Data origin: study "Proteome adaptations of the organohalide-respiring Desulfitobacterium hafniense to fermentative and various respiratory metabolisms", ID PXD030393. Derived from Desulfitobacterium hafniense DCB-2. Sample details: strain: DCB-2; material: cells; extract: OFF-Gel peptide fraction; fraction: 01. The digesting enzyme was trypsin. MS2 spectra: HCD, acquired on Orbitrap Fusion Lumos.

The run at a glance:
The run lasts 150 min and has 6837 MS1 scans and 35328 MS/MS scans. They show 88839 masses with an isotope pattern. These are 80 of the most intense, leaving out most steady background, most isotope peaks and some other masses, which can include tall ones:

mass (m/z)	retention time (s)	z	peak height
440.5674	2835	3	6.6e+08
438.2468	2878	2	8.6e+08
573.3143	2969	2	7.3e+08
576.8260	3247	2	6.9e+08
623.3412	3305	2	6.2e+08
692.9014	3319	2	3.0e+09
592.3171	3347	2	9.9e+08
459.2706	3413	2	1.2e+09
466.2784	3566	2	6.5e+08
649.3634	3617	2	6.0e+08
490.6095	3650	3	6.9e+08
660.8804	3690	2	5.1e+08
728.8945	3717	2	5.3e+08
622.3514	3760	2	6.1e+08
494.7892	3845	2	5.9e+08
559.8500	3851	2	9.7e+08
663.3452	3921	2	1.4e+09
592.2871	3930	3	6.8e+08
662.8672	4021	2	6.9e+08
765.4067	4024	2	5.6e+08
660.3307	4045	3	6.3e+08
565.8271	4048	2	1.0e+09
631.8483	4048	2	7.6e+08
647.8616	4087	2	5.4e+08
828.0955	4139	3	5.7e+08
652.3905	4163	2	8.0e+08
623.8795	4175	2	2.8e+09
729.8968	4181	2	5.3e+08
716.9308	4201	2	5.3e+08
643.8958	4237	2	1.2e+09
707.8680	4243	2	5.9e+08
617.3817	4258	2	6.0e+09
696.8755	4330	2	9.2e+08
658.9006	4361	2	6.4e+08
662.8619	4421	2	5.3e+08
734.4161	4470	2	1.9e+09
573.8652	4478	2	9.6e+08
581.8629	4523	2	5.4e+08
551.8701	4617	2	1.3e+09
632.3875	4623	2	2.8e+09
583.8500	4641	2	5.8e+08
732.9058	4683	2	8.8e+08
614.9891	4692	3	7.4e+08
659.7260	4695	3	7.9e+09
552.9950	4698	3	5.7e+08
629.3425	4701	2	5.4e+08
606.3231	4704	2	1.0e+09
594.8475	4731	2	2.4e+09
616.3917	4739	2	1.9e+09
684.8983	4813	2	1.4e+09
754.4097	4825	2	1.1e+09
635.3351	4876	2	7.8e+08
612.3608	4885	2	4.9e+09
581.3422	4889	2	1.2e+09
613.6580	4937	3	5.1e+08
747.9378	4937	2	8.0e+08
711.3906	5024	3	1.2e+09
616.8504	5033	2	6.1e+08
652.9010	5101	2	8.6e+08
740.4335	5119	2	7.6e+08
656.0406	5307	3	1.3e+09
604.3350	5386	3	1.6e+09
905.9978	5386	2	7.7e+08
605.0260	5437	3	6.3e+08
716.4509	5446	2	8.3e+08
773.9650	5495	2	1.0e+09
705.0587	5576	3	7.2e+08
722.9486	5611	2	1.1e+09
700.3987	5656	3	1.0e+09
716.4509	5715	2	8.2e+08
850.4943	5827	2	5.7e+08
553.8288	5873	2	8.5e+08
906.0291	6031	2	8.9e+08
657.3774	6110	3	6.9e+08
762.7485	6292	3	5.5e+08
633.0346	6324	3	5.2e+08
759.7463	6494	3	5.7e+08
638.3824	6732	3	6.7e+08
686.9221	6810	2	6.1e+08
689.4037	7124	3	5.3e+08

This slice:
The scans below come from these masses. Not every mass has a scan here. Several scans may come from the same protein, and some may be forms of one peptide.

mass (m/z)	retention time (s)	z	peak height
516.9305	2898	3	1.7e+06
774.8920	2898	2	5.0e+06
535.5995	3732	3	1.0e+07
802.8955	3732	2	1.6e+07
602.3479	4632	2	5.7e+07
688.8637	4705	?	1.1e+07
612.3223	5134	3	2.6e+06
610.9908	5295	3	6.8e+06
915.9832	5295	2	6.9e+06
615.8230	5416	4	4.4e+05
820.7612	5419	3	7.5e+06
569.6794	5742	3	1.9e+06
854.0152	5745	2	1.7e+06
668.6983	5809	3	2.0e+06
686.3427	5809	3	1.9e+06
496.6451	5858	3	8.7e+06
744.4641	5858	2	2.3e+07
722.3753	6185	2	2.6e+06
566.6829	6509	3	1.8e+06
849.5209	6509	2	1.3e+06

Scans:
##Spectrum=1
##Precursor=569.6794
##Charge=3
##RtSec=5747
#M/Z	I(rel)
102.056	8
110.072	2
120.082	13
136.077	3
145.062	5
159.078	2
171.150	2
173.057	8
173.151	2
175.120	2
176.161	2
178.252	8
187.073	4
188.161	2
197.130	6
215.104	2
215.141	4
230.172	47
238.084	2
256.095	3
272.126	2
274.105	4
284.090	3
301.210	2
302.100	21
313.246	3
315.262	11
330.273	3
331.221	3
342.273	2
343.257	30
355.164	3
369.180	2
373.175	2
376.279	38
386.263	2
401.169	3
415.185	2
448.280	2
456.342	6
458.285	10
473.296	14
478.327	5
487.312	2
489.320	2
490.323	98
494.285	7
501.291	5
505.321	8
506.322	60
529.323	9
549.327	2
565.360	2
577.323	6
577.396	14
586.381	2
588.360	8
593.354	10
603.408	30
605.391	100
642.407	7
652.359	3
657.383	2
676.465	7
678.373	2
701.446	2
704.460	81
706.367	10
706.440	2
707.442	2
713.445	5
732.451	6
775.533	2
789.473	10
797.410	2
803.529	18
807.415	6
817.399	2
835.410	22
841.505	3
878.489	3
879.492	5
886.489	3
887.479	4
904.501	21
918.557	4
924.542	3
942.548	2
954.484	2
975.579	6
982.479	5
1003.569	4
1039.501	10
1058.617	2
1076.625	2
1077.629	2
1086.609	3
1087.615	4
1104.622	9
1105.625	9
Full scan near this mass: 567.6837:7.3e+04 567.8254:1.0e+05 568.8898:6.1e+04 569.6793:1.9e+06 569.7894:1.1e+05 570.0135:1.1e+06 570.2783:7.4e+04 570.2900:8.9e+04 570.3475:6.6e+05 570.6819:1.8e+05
Rank 1: [+229.1629]-IYVVVN[+0.9840]GEINK[+229.1629] [99%]
Fragment assignments: 376.279 y1 | 490.323 y2 | 603.408 y3 | 732.451 y4 | 789.473 y5 | 904.501 y6 | 1003.569 y7 | 343.257 b1 | 506.322 b2 | 605.391 b3 | 704.460 b4 | 803.529 b5 | 918.557 b6 | 975.579 b7 | 1104.622 b8 | 473.296 y2-NH3 | 586.381 y3-NH3 | 886.489 y6-H2O | 887.479 y6-NH3 | 1086.609 b8-H2O | 315.262 a1 | 478.327 a2 | 577.396 a3 | 676.465 a4 | 775.533 a5 | 1076.625 a8 | 145.062 internal-N[+0.9840]G-CO | 159.078 internal-GE-CO | 173.057 internal-N[+0.9840]G | 187.073 internal-GE | 215.104 internal-VN[+0.9840] | 272.126 internal-VN[+0.9840]G | 284.090 internal-N[+0.9840]GE-H2O | 302.100 internal-N[+0.9840]GE | 401.169 internal-VN[+0.9840]GE | 415.185 internal-N[+0.9840]GEI | 102.056 imm(E) | 136.077 imm(Y) | 230.172 intact tag | 1077.629 a8 isotope | 1087.615 b8-H2O isotope | 1105.625 b8 isotope

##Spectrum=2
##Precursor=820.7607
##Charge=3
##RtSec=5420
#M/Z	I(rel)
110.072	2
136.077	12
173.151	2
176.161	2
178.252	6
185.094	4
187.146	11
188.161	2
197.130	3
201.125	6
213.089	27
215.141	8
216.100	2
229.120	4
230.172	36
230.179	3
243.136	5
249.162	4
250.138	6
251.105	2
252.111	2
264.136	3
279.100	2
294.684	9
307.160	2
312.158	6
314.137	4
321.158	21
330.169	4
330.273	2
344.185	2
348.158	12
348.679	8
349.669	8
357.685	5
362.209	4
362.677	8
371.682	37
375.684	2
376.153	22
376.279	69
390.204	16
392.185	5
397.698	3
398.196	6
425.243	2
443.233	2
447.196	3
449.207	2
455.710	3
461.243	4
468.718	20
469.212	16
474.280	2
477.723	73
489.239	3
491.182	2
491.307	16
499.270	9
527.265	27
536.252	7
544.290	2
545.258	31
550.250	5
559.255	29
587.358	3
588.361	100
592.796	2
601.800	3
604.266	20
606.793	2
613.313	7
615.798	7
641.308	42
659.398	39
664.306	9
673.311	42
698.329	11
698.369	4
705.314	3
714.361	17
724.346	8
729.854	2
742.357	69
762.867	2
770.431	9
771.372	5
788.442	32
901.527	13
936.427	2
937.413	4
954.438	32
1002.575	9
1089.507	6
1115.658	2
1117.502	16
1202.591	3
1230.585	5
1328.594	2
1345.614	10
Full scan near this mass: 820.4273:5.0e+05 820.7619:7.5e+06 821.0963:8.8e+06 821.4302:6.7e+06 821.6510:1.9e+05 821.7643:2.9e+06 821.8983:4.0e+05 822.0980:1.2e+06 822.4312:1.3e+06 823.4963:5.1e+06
Rank 1: [+229.1629]-C[+57.0215]HNTPDYIDLTIEAPDK[+229.1629] [99%]
Fragment assignments: 376.279 y1 | 491.307 y2 | 588.361 y3 | 294.684 y3++ | 659.398 y4 | 788.442 y5 | 901.527 y6 | 1002.575 y7 | 1115.658 y8 | 390.204 b1 | 527.265 b2 | 264.136 b2++ | 641.308 b3 | 321.158 b3++ | 742.357 b4 | 371.682 b4++ | 954.438 b6 | 477.723 b6++ | 1117.502 b7 | 559.255 b7++ | 1230.585 b8 | 615.798 b8++ | 1345.614 b9 | 673.311 b9++ | 729.854 b10++ | 474.280 y2-NH3 | 770.431 y5-H2O | 724.346 b4-H2O | 362.677 b4-H2O++ | 936.427 b6-H2O | 937.413 b6-NH3 | 468.718 b6-H2O++ | 469.212 b6-NH3++ | 550.250 b7-H2O++ | 606.793 b8-H2O++ | 1328.594 b9-NH3 | 664.306 b9-H2O++ | 771.372 b11-H2O++ | 362.209 a1 | 499.270 a2 | 613.313 a3 | 714.361 a4 | 1089.507 a7 | 1202.591 a8 | 185.094 internal-PD-CO | 187.146 internal-LT-CO | 197.130 internal-LT-H2O | 201.125 internal-ID-CO | 213.089 internal-PD | 215.141 internal-LT | 216.100 internal-NT | 229.120 internal-ID | 243.136 internal-IE | 251.105 internal-DY-CO | 252.111 internal-HN | 279.100 internal-DY | 312.158 internal-DLT-H2O | 314.137 internal-TPD | 330.169 internal-DLT | 344.185 internal-TIE | 376.153 internal-PDY | 392.185 internal-DYI | 489.239 internal-PDYI | 604.266 internal-PDYID | 110.072 imm(H) | 136.077 imm(Y) | 230.172 intact tag

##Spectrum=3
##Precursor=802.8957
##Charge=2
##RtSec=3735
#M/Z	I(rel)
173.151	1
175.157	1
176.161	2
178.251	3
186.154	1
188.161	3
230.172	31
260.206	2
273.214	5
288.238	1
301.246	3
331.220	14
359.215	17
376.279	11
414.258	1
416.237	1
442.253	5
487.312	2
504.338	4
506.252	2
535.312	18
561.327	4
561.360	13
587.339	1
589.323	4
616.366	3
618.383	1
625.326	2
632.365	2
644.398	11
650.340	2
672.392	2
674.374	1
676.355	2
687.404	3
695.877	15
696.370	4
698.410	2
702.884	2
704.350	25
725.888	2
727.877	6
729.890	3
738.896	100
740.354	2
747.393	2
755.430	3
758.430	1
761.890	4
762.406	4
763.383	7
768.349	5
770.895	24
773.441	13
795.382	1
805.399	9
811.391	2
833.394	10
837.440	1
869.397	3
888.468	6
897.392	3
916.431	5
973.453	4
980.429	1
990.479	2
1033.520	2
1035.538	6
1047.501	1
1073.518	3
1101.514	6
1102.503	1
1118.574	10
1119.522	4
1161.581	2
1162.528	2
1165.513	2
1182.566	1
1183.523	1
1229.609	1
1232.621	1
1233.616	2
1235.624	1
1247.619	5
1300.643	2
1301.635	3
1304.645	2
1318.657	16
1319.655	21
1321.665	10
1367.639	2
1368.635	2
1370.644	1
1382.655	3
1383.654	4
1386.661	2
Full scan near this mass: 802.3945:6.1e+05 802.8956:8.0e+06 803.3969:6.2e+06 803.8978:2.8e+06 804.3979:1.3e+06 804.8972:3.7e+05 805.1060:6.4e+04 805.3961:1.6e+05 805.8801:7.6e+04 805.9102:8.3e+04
Rank 1: [+229.1629]-EM[+15.9949]FDEM[+15.9949]GQK[+229.1629] [90%]
Fragment assignments: 376.279 y1 | 504.338 y2 | 561.360 y3 | 837.440 y5 | 359.215 b1 | 506.252 b2 | 768.349 b4 | 897.392 b5 | 487.312 y2-NH3 | 644.398 y4-CH4SO | 773.441 y5-CH4SO | 888.468 y6-CH4SO | 1035.538 y7-CH4SO | 442.253 b2-CH4SO | 589.323 b3-CH4SO | 704.350 b4-CH4SO | 833.394 b5-CH4SO | 980.429 b6-CH4SO | 1165.513 b8-CH4SO | 331.220 a1 | 625.326 a3 | 740.354 a4 | 869.397 a5 | 770.895 parent-CH4SO++ | 230.172 intact tag

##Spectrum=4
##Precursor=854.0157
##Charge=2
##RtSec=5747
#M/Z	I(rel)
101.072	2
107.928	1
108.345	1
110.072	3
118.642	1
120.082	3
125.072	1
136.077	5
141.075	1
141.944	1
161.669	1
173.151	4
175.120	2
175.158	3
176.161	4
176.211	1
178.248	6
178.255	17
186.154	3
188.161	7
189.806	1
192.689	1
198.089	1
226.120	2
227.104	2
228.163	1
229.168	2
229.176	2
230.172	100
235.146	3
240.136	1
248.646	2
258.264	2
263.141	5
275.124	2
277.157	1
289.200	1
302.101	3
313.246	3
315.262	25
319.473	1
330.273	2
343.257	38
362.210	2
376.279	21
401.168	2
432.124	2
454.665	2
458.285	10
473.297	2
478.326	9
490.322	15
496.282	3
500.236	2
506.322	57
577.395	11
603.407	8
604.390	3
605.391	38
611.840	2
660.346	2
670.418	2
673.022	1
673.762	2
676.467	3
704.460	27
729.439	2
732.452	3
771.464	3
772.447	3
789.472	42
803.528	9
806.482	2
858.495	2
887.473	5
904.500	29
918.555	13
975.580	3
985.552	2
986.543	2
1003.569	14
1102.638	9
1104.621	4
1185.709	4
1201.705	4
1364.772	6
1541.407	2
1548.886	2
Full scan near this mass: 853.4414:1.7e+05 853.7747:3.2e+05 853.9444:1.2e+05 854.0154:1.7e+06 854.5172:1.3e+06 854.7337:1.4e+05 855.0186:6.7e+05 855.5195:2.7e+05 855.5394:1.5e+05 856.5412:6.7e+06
Same neutral mass as scan 1, at another charge and at about the same time. Recurring here: scan 1's b8, y1, y2, y3, y4, y5, y6 and y7.
Rank 1: [+229.1629]-IYVVVN[+0.9840]GEINK[+229.1629] [99%]
Fragment assignments: 376.279 y1 | 490.322 y2 | 603.407 y3 | 732.452 y4 | 789.472 y5 | 904.500 y6 | 1003.569 y7 | 1102.638 y8 | 1201.705 y9 | 1364.772 y10 | 343.257 b1 | 506.322 b2 | 605.391 b3 | 704.460 b4 | 803.528 b5 | 918.555 b6 | 975.580 b7 | 1104.621 b8 | 473.297 y2-NH3 | 771.464 y5-H2O | 772.447 y5-NH3 | 887.473 y6-NH3 | 985.552 y7-H2O | 986.543 y7-NH3 | 315.262 a1 | 478.326 a2 | 577.395 a3 | 676.467 a4 | 235.146 internal-YV-CO | 263.141 internal-YV | 302.101 internal-N[+0.9840]GE | 362.210 internal-YVV | 401.168 internal-VN[+0.9840]GE | 136.077 imm(Y) | 230.172 intact tag

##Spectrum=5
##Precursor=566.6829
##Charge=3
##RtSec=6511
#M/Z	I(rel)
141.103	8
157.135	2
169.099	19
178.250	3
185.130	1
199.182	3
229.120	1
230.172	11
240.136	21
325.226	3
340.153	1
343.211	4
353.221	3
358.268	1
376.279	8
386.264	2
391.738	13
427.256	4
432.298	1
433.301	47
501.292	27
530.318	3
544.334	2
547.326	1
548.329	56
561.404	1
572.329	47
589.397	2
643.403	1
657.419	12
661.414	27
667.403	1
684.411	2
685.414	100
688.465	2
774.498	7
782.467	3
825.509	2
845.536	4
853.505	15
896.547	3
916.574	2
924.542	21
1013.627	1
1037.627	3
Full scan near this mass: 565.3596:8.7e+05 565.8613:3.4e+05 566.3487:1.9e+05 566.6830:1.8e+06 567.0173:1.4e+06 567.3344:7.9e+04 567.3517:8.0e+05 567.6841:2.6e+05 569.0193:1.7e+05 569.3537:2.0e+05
Rank 1: [+229.1629]-GVDALPAALLDGK[+229.1629] [99%]
Fragment assignments: 376.279 y1 | 433.301 y2 | 548.329 y3 | 661.414 y4 | 774.498 y5 | 845.536 y6 | 916.574 y7 | 1013.627 y8 | 386.264 b2 | 501.292 b3 | 572.329 b4 | 685.414 b5 | 782.467 b6 | 853.505 b7 | 924.542 b8 | 1037.627 b9 | 530.318 y3-H2O | 643.403 y4-H2O | 667.403 b5-H2O | 358.268 a2 | 544.334 a4 | 657.419 a5 | 825.509 a7 | 896.547 a8 | 141.103 internal-PA-CO | 157.135 internal-AL-CO | 169.099 internal-PA | 185.130 internal-AL | 229.120 internal-LD | 240.136 internal-PAA | 353.221 internal-ALPA | 230.172 intact tag

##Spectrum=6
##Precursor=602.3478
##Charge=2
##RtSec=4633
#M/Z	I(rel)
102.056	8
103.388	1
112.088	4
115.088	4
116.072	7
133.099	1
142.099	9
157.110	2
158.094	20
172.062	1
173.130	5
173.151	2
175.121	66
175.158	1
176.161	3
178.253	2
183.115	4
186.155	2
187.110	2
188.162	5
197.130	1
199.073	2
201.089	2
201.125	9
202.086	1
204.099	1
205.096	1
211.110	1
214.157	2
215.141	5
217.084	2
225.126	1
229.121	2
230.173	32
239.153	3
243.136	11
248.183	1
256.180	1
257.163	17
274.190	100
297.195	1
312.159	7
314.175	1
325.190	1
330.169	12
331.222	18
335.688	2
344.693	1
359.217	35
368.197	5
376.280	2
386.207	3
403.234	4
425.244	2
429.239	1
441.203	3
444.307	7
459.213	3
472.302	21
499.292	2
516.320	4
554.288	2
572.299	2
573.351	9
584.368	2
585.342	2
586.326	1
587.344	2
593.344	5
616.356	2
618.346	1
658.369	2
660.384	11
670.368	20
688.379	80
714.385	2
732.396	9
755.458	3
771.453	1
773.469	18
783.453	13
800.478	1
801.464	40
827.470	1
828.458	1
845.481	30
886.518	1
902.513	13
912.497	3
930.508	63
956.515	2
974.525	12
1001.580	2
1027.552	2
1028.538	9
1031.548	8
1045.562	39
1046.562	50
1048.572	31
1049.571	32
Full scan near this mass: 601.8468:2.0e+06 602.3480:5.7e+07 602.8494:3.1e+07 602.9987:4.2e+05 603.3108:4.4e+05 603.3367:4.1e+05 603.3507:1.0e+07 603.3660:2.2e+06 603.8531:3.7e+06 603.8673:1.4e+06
Rank 1: [+229.1629]-ELESLEVR [99%]
Fragment assignments: 175.121 y1 | 274.190 y2 | 403.234 y3 | 516.320 y4 | 732.396 y6 | 845.481 y7 | 359.217 b1 | 472.302 b2 | 688.379 b4 | 801.464 b5 | 930.508 b6 | 157.110 y1-H2O | 158.094 y1-NH3 | 256.180 y2-H2O | 257.163 y2-NH3 | 386.207 y3-NH3 | 499.292 y4-NH3 | 585.342 y5-H2O | 586.326 y5-NH3 | 714.385 y6-H2O | 827.470 y7-H2O | 828.458 y7-NH3 | 670.368 b4-H2O | 783.453 b5-H2O | 912.497 b6-H2O | 331.222 a1 | 444.307 a2 | 573.351 a3 | 660.384 a4 | 773.469 a5 | 902.513 a6 | 593.344 parent-H2O++ | 173.130 internal-SL-CO | 183.115 internal-SL-H2O | 199.073 internal-ES-H2O | 201.125 internal-SL | 211.110 internal-EV-H2O | 215.141 internal-LE-CO | 217.084 internal-ES | 225.126 internal-LE-H2O | 229.121 internal-EV | 243.136 internal-LE | 312.159 internal-LES-H2O | 330.169 internal-LES | 429.239 internal-SLEV | 459.213 internal-ESLE | 102.056 imm(E) | 112.088 imm(R-NH3) | 230.173 intact tag

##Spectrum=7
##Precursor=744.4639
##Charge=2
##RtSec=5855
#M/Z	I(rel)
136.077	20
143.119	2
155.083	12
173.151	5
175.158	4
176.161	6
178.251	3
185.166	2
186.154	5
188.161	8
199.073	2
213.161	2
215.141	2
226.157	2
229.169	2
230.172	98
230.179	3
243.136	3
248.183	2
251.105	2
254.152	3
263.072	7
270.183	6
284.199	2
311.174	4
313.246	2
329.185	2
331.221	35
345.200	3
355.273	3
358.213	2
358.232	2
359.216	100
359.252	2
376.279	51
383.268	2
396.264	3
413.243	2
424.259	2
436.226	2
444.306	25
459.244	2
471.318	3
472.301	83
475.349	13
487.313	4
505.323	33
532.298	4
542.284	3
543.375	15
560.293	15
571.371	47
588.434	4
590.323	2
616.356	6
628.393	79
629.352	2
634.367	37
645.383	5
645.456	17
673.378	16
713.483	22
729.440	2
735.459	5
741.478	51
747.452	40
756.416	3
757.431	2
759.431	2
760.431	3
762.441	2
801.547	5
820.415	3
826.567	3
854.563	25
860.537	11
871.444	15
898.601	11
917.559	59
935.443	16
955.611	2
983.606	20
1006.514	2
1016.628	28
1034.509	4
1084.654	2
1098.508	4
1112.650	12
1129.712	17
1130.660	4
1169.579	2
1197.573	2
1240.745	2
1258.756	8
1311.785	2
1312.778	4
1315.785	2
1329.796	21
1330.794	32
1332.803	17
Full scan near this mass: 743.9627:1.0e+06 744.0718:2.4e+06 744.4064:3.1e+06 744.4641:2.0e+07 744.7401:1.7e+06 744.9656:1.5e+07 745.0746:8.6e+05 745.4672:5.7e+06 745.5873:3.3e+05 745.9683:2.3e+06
Rank 1: [+229.1629]-ELVGIIEEK[+229.1629] [99%]
Fragment assignments: 376.279 y1 | 505.323 y2 | 634.367 y3 | 747.452 y4 | 860.537 y5 | 917.559 y6 | 1016.628 y7 | 1129.712 y8 | 359.216 b1 | 472.301 b2 | 571.371 b3 | 628.393 b4 | 741.478 b5 | 854.563 b6 | 983.606 b7 | 1112.650 b8 | 359.252 y1-NH3 | 487.313 y2-H2O | 616.356 y3-H2O | 729.440 y4-H2O | 331.221 a1 | 444.306 a2 | 543.375 a3 | 713.483 a5 | 826.567 a6 | 955.611 a7 | 1084.654 a8 | 735.459 parent-H2O++ | 185.166 internal-LV-CO | 213.161 internal-LV | 215.141 internal-IE-CO | 243.136 internal-IE | 270.183 internal-LVG | 284.199 internal-GII | 383.268 internal-LVGI | 413.243 internal-GIIE | 230.172 intact tag

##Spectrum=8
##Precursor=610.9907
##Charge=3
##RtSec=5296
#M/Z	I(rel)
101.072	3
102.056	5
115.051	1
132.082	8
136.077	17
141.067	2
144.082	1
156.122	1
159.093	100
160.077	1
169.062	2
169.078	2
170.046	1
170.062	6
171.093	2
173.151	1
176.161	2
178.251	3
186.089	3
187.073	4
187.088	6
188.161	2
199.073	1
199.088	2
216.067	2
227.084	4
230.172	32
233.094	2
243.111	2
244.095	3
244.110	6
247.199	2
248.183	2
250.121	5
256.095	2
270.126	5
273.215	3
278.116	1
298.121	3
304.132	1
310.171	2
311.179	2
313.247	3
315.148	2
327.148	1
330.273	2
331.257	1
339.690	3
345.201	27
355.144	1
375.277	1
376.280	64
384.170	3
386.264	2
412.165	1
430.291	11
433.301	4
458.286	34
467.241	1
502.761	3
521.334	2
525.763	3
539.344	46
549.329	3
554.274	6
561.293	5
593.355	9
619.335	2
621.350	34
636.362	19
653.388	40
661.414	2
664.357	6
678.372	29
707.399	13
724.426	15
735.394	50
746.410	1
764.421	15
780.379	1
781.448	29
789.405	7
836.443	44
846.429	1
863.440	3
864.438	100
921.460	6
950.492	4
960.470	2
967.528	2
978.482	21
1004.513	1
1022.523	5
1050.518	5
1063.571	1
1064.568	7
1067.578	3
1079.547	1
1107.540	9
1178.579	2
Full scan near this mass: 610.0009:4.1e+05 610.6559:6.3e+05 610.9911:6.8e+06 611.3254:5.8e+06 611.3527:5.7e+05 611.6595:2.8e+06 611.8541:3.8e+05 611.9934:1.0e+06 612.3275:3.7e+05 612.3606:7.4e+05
Rank 1: [+229.1629]-DLYGGEWGANYK[+229.1629] [99%]
Fragment assignments: 376.280 y1 | 539.344 y2 | 653.388 y3 | 724.426 y4 | 781.448 y5 | 967.528 y6 | 345.201 b1 | 458.286 b2 | 621.350 b3 | 678.372 b4 | 735.394 b5 | 864.438 b6 | 1050.518 b7 | 1107.540 b8 | 1178.579 b9 | 521.334 y2-H2O | 636.362 y3-NH3 | 707.399 y4-NH3 | 764.421 y5-NH3 | 1079.547 y7-NH3 | 846.429 b6-H2O | 430.291 a2 | 593.355 a3 | 836.443 a6 | 1022.523 a7 | 115.051 internal-GG | 169.062 internal-GE-H2O | 186.089 internal-AN | 187.073 internal-GE | 243.111 internal-GAN | 244.095 internal-GGE | 244.110 internal-WG | 250.121 internal-NY-CO | 278.116 internal-NY | 315.148 internal-WGA | 102.056 imm(E) | 136.077 imm(Y) | 159.093 imm(W) | 230.172 intact tag

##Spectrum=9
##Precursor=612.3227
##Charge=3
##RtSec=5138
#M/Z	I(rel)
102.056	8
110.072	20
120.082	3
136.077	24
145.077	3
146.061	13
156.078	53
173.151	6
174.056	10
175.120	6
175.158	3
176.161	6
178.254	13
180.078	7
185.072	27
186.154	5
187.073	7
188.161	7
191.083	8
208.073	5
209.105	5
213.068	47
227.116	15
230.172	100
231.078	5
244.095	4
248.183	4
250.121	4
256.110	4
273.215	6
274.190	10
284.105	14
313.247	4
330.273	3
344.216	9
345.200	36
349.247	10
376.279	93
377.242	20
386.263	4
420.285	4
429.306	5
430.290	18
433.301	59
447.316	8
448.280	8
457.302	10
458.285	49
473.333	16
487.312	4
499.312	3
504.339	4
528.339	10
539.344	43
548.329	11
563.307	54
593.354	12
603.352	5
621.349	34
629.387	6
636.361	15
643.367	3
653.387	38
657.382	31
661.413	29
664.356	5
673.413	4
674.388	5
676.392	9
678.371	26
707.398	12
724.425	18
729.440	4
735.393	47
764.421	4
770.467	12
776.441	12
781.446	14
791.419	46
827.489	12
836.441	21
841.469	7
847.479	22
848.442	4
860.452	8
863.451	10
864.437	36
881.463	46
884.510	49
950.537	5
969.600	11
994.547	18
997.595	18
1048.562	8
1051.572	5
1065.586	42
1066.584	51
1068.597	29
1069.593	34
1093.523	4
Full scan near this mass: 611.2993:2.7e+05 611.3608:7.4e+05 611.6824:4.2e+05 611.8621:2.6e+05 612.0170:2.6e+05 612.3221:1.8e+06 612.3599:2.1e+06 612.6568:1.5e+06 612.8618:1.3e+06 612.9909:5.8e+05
Against scan 8, the neutral mass is about 4.00 Da heavier. Recurring here: that scan's b4, b5, b6, y1, y2, y3, y4 and y5.
Rank 1: [+229.1629]-DLYGGEW[+3.9949]GANYK[+229.1629] [90%]
Fragment assignments: 376.279 y1 | 539.344 y2 | 653.387 y3 | 724.425 y4 | 781.446 y5 | 345.200 b1 | 458.285 b2 | 621.349 b3 | 678.371 b4 | 735.393 b5 | 864.437 b6 | 636.361 y3-NH3 | 707.398 y4-NH3 | 764.421 y5-NH3 | 1093.523 b8-H2O | 430.290 a2 | 593.354 a3 | 836.441 a6 | 244.095 internal-GGE | 102.056 imm(E) | 136.077 imm(Y) | 230.172 intact tag

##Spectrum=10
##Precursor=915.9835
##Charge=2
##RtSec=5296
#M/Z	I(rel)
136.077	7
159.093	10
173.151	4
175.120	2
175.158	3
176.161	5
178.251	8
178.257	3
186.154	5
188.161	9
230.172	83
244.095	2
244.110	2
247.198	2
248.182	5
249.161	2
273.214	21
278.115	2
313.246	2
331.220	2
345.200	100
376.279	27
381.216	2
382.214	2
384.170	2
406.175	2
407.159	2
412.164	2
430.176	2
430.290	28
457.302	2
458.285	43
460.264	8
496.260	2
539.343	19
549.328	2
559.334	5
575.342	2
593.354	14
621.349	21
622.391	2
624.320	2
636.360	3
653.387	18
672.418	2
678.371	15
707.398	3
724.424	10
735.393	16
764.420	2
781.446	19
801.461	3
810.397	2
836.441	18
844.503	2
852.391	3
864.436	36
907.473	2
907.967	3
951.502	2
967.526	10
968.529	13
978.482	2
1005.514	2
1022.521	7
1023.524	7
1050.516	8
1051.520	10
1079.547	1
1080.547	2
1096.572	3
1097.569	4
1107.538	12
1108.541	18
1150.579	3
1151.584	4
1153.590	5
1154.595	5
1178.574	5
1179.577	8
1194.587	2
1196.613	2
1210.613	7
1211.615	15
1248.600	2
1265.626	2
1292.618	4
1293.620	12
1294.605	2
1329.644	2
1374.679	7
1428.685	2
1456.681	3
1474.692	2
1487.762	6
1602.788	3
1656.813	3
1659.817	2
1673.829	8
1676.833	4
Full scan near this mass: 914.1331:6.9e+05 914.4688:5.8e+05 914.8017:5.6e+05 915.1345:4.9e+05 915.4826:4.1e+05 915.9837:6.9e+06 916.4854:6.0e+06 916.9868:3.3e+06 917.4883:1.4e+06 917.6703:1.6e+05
The same neutral mass as scan 8, in a different charge state and at about the same time. The peaks in common include that scan's b8, b9, y1, y2, y3, y4, y5 and y6.
Rank 1: [+229.1629]-DLYGGEWGANYK[+229.1629] [99%]
Fragment assignments: 376.279 y1 | 539.343 y2 | 653.387 y3 | 724.424 y4 | 781.446 y5 | 967.526 y6 | 1096.572 y7 | 1153.590 y8 | 1210.613 y9 | 345.200 b1 | 458.285 b2 | 621.349 b3 | 678.371 b4 | 735.393 b5 | 864.436 b6 | 1050.516 b7 | 1107.538 b8 | 1178.574 b9 | 1292.618 b10 | 636.360 y3-NH3 | 707.398 y4-NH3 | 764.420 y5-NH3 | 1079.547 y7-NH3 | 430.290 a2 | 593.354 a3 | 836.441 a6 | 1022.521 a7 | 1150.579 a9 | 907.473 parent-NH3++ | 244.095 internal-GGE | 244.110 internal-WG | 278.115 internal-NY | 406.175 internal-GANY | 407.159 internal-YGGE | 430.176 internal-GGEW | 136.077 imm(Y) | 159.093 imm(W) | 230.172 intact tag | 907.967 parent-NH3++ isotope | 1023.524 a7 isotope | 1051.520 b7 isotope | 1097.569 y7 isotope | 1154.595 y8 isotope

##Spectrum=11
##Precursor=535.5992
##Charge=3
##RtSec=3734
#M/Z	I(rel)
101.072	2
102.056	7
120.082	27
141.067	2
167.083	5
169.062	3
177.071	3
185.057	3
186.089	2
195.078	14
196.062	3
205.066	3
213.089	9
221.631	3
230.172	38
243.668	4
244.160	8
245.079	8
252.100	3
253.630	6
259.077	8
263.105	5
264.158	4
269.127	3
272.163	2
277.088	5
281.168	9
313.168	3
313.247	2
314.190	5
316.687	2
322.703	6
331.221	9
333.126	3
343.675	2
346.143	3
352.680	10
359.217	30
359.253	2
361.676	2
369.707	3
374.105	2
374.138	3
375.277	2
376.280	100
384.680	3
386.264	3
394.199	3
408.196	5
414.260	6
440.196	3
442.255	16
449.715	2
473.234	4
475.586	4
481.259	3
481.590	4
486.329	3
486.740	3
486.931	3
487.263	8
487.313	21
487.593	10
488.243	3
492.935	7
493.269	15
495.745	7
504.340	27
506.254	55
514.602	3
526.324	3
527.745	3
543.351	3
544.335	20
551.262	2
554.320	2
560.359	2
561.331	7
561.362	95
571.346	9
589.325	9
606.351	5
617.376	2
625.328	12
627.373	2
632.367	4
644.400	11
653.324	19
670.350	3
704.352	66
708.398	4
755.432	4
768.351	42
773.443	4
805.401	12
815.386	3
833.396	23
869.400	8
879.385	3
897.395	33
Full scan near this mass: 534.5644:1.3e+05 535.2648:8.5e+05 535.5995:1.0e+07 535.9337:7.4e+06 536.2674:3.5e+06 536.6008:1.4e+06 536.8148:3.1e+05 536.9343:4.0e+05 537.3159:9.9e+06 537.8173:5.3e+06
The same neutral mass as scan 3, at another charge and at about the same time. Shared peaks include scan 3's b1, b2, b4, b5, y1, y2 and y3.
Rank 1: [+229.1629]-EM[+15.9949]FDEM[+15.9949]GQK[+229.1629] [99%]
Fragment assignments: 376.280 y1 | 504.340 y2 | 561.362 y3 | 708.398 y4 | 359.217 b1 | 506.254 b2 | 653.324 b3 | 768.351 b4 | 897.395 b5 | 359.253 y1-NH3 | 486.329 y2-H2O | 487.313 y2-NH3 | 244.160 y2-NH3++ | 543.351 y3-H2O | 544.335 y3-NH3 | 644.400 y4-CH4SO | 773.443 y5-CH4SO | 442.255 b2-CH4SO | 488.243 b2-H2O | 589.325 b3-CH4SO | 704.352 b4-CH4SO | 833.396 b5-CH4SO | 879.385 b5-H2O | 331.221 a1 | 625.328 a3 | 869.400 a5 | 177.071 internal-M[+15.9949]G-CO | 186.089 internal-GQ | 205.066 internal-M[+15.9949]G | 245.079 internal-DE | 259.077 internal-EM[+15.9949]-H2O | 263.105 internal-FD | 277.088 internal-EM[+15.9949] | 333.126 internal-M[+15.9949]GQ | 101.072 imm(Q) | 102.056 imm(E) | 120.082 imm(F) | 230.172 intact tag

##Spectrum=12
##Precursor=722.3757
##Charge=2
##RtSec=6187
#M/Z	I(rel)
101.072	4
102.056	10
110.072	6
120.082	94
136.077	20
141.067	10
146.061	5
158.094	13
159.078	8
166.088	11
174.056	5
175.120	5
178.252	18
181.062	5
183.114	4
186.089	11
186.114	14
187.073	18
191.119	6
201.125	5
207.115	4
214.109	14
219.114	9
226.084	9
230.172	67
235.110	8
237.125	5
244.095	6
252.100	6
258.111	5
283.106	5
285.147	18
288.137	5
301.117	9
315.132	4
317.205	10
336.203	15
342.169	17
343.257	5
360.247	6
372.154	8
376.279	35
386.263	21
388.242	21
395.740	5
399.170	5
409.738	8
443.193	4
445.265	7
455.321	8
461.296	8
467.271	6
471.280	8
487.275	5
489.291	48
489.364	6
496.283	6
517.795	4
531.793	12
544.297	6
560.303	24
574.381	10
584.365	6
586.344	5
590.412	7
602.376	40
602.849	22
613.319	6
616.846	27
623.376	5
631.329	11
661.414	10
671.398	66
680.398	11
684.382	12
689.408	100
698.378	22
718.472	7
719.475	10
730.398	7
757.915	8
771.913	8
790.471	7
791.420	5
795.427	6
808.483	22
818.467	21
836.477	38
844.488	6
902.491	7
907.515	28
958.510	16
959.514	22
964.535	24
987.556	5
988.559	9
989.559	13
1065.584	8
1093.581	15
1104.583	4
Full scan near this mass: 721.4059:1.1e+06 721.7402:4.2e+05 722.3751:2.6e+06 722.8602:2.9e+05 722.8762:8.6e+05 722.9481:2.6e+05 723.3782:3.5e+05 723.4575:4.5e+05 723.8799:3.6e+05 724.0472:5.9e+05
Rank 1: [+229.1629]-SATLSFAGENAF [99%]
Fragment assignments: 166.088 y1 | 237.125 y2 | 317.205 b1 | 388.242 b2 | 489.291 b3 | 602.376 b4 | 689.408 b5 | 836.477 b6 | 907.515 b7 | 964.535 b8 | 1093.581 b9 | 219.114 y2-H2O | 471.280 b3-H2O | 584.365 b4-H2O | 671.398 b5-H2O | 818.467 b6-H2O | 360.247 a2 | 461.296 a3 | 574.381 a4 | 661.414 a5 | 808.483 a6 | 1065.584 a9 | 258.111 internal-AGE | 283.106 internal-GEN-H2O | 301.117 internal-GEN | 315.132 internal-ENA | 372.154 internal-AGEN | 102.056 imm(E) | 120.082 imm(F) | 230.172 intact tag

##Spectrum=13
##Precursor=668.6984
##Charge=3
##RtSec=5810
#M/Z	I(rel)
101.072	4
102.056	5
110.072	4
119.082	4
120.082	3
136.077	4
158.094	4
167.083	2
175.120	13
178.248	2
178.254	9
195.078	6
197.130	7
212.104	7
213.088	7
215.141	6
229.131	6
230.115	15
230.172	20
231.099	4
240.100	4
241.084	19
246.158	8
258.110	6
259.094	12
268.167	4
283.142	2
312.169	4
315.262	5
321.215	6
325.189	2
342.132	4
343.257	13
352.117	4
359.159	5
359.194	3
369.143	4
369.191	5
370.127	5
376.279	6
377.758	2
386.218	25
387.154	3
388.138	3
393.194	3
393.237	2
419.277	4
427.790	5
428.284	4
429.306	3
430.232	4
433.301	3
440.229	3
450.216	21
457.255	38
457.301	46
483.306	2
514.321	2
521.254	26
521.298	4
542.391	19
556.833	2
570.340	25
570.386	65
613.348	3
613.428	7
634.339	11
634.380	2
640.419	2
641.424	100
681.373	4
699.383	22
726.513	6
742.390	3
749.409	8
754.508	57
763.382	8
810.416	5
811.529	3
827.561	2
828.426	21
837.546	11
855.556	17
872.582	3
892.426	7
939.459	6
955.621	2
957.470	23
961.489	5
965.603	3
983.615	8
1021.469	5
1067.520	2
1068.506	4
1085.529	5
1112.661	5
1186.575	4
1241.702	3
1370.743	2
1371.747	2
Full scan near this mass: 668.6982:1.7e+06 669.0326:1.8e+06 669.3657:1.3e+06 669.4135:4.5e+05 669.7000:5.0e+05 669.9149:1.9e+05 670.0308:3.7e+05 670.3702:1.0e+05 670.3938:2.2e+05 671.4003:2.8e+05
Rank 1: [+229.1629]-LNIALTQEEEIAGM[+15.9949]AR [99%]
Fragment assignments: 175.120 y1 | 246.158 y2 | 393.194 y3 | 450.216 y4 | 521.254 y5 | 634.339 y6 | 763.382 y7 | 892.426 y8 | 1021.469 y9 | 343.257 b1 | 457.301 b2 | 570.386 b3 | 641.424 b4 | 754.508 b5 | 855.556 b6 | 983.615 b7 | 1112.661 b8 | 1241.702 b9 | 1370.743 b10 | 158.094 y1-NH3 | 229.131 y2-NH3 | 386.218 y4-CH4SO | 457.255 y5-CH4SO | 570.340 y6-CH4SO | 699.383 y7-CH4SO | 828.426 y8-CH4SO | 957.470 y9-CH4SO | 1085.529 y10-CH4SO | 1186.575 y11-CH4SO | 837.546 b6-H2O | 965.603 b7-H2O | 315.262 a1 | 429.306 a2 | 542.391 a3 | 613.428 a4 | 726.513 a5 | 827.561 a6 | 955.621 a7 | 197.130 internal-LT-H2O | 212.104 internal-TQ-H2O | 215.141 internal-LT | 230.115 internal-TQ | 231.099 internal-EE-CO | 240.100 internal-QE-H2O | 241.084 internal-EE-H2O | 258.110 internal-QE | 259.094 internal-EE | 359.159 internal-TQE | 369.143 internal-QEE-H2O | 370.127 internal-EEE-H2O | 387.154 internal-QEE | 388.138 internal-EEE | 101.072 imm(Q) | 102.056 imm(E) | 230.172 intact tag | 1371.747 b10 isotope

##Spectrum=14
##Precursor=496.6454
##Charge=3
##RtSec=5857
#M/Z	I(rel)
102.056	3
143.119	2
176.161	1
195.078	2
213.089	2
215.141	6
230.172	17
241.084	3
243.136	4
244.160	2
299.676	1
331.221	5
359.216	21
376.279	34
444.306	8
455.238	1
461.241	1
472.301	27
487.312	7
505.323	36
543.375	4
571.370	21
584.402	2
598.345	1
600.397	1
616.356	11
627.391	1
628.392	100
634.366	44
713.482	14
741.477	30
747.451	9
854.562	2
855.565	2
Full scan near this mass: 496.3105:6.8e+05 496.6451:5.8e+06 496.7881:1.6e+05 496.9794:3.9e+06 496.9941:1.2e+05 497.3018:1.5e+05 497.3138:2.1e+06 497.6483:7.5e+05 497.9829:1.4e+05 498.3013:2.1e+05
Same neutral mass as scan 7, in a different charge state and at about the same time. Shared peaks include scan 7's b3, b4, b5, b6, y1, y2, y3 and y4.
Rank 1: [+229.1629]-ELVGIIEEK[+229.1629] [99%]
Fragment assignments: 376.279 y1 | 505.323 y2 | 634.366 y3 | 747.451 y4 | 359.216 b1 | 472.301 b2 | 571.370 b3 | 628.392 b4 | 741.477 b5 | 854.562 b6 | 487.312 y2-H2O | 244.160 y2-H2O++ | 616.356 y3-H2O | 331.221 a1 | 444.306 a2 | 543.375 a3 | 600.397 a4 | 713.482 a5 | 215.141 internal-IE-CO | 243.136 internal-IE | 102.056 imm(E) | 230.172 intact tag

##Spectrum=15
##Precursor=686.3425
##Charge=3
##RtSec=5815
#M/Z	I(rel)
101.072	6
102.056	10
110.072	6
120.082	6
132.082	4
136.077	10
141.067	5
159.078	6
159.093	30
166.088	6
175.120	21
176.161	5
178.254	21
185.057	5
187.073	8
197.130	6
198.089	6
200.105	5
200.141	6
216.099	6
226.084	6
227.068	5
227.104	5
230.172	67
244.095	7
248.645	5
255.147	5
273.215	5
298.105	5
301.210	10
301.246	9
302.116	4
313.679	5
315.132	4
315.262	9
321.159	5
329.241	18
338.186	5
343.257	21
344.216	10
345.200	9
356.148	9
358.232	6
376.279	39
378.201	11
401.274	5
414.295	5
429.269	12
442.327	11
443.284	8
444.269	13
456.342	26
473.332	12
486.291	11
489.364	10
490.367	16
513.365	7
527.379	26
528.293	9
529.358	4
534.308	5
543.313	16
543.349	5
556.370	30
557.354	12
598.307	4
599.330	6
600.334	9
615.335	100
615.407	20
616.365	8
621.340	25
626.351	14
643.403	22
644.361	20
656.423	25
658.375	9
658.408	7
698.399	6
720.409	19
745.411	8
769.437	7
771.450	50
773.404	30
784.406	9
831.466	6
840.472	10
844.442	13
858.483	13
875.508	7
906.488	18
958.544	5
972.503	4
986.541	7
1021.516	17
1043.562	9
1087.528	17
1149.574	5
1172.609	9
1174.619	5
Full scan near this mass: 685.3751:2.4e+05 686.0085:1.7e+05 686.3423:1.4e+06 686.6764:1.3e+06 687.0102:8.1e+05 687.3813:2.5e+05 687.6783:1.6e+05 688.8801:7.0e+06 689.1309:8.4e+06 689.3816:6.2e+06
Rank 1: [+229.1629]-AGAGGTEAQDWVSM[+15.9949]LYR [99%]
Fragment assignments: 175.120 y1 | 338.186 y2 | 598.307 y4 | 784.406 y6 | 301.210 b1 | 358.232 b2 | 429.269 b3 | 486.291 b4 | 543.313 b5 | 644.361 b6 | 773.404 b7 | 844.442 b8 | 972.503 b9 | 1087.528 b10 | 321.159 y2-NH3 | 534.308 y4-CH4SO | 621.340 y5-CH4SO | 720.409 y6-CH4SO | 906.488 y7-CH4SO | 1021.516 y8-CH4SO | 1149.574 y9-CH4SO | 626.351 b6-H2O | 273.215 a1 | 401.274 a3 | 616.365 a6 | 745.411 a7 | 101.072 imm(Q) | 102.056 imm(E) | 136.077 imm(Y) | 159.093 imm(W) | 230.172 intact tag

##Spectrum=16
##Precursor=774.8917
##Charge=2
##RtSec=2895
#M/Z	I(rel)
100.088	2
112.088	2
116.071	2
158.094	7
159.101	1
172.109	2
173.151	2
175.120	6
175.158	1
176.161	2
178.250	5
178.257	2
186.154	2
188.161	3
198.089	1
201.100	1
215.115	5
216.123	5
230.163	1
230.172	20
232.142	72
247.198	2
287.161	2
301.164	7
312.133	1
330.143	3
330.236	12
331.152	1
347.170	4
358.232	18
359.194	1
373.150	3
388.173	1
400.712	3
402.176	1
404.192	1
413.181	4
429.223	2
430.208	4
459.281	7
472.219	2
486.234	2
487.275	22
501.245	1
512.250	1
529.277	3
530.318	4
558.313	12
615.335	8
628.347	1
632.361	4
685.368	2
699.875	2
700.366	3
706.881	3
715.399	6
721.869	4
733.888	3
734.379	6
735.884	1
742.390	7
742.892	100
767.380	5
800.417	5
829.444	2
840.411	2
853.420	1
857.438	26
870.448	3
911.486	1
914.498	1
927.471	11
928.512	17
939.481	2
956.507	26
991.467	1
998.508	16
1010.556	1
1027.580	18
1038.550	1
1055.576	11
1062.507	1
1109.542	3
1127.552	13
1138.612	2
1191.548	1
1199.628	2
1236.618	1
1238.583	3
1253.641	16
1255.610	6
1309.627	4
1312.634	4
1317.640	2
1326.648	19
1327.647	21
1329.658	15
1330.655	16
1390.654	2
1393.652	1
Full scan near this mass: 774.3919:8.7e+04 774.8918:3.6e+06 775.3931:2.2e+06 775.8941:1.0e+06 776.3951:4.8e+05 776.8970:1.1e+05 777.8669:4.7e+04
Rank 1: [+229.1629]-QEAGQGGVVM[+15.9949]DGR [99%]
Fragment assignments: 175.120 y1 | 232.142 y2 | 347.170 y3 | 991.467 y10 | 1062.507 y11 | 1191.548 y12 | 358.232 b1 | 487.275 b2 | 558.313 b3 | 615.335 b4 | 800.417 b6 | 857.438 b7 | 956.507 b8 | 1055.576 b9 | 1317.640 b11 | 158.094 y1-NH3 | 215.115 y2-NH3 | 330.143 y3-NH3 | 430.208 y4-CH4SO | 529.277 y5-CH4SO | 628.347 y6-CH4SO | 685.368 y7-CH4SO | 742.390 y8-CH4SO | 870.448 y9-CH4SO | 927.471 y10-CH4SO | 998.508 y11-CH4SO | 1127.552 y12-CH4SO | 840.411 b7-NH3 | 939.481 b8-NH3 | 1038.550 b9-NH3 | 1138.612 b10-CH4SO | 1253.641 b11-CH4SO | 330.236 a1 | 459.281 a2 | 530.318 a3 | 829.444 a7 | 928.512 a8 | 1027.580 a9 | 742.892 parent-CH4SO++ | 112.088 imm(R-NH3) | 230.172 intact tag

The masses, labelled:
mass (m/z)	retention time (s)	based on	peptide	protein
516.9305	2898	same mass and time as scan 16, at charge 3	[+229.1629]-QEAGQGGVVM[+15.9949]DGR	cmk
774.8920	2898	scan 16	[+229.1629]-QEAGQGGVVM[+15.9949]DGR	cmk
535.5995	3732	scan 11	[+229.1629]-EM[+15.9949]FDEM[+15.9949]GQK[+229.1629]	Rhamnan synthesis F (B8FVR3)
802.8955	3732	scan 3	[+229.1629]-EM[+15.9949]FDEM[+15.9949]GQK[+229.1629]	Rhamnan synthesis F (B8FVR3)
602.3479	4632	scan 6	[+229.1629]-ELESLEVR	prfB
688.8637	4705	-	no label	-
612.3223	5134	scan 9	[+229.1629]-DLYGGEW[+3.9949]GANYK[+229.1629]	Rhamnan synthesis F (B8FVR3)
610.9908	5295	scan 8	[+229.1629]-DLYGGEWGANYK[+229.1629]	Rhamnan synthesis F (B8FVR3)
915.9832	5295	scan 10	[+229.1629]-DLYGGEWGANYK[+229.1629]	Rhamnan synthesis F (B8FVR3)
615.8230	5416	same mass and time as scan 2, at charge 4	[+229.1629]-C[+57.0215]HNTPDYIDLTIEAPDK[+229.1629]	Rhamnan synthesis F (B8FVR3)
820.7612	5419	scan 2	[+229.1629]-C[+57.0215]HNTPDYIDLTIEAPDK[+229.1629]	Rhamnan synthesis F (B8FVR3)
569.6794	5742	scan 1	[+229.1629]-IYVVVN[+0.9840]GEINK[+229.1629]	Rhamnan synthesis F (B8FVR3)
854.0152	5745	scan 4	[+229.1629]-IYVVVN[+0.9840]GEINK[+229.1629]	Rhamnan synthesis F (B8FVR3)
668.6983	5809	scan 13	[+229.1629]-LNIALTQEEEIAGM[+15.9949]AR	cmk
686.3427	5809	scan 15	[+229.1629]-AGAGGTEAQDWVSM[+15.9949]LYR	prfB
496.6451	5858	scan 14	[+229.1629]-ELVGIIEEK[+229.1629]	Rhamnan synthesis F (B8FVR3)
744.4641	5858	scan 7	[+229.1629]-ELVGIIEEK[+229.1629]	Rhamnan synthesis F (B8FVR3)
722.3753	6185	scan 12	[+229.1629]-SATLSFAGENAF	prfB
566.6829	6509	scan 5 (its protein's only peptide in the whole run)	[+229.1629]-GVDALPAALLDGK[+229.1629]	Arsenical resistance operon trans-acting repressor ArsD (B8G133) (rests on one peptide)
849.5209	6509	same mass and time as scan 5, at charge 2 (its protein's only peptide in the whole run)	[+229.1629]-GVDALPAALLDGK[+229.1629]	Arsenical resistance operon trans-acting repressor ArsD (B8G133) (rests on one peptide)

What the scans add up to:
- Scans 1, 2, 3, 4, 7, 8, 9, 10, 11 and 14: 5 peptides of Rhamnan synthesis F (Dhaf_4462, B8FVR3). These scans cover residues 34-44, 104-112, 190-206, 329-337 and 438-449 of its 606 residues.
- Scans 6, 12 and 15: 3 peptides of Peptide chain release factor 2 (prfB, B8FYY9). These scans cover residues 8-15, 132-148 and 176-187 of its 368 residues.
- Scans 13 and 16: 2 peptides of Cytidylate kinase (cmk, B8G2Q5). These scans cover residues 49-64 and 117-129 of its 232 residues.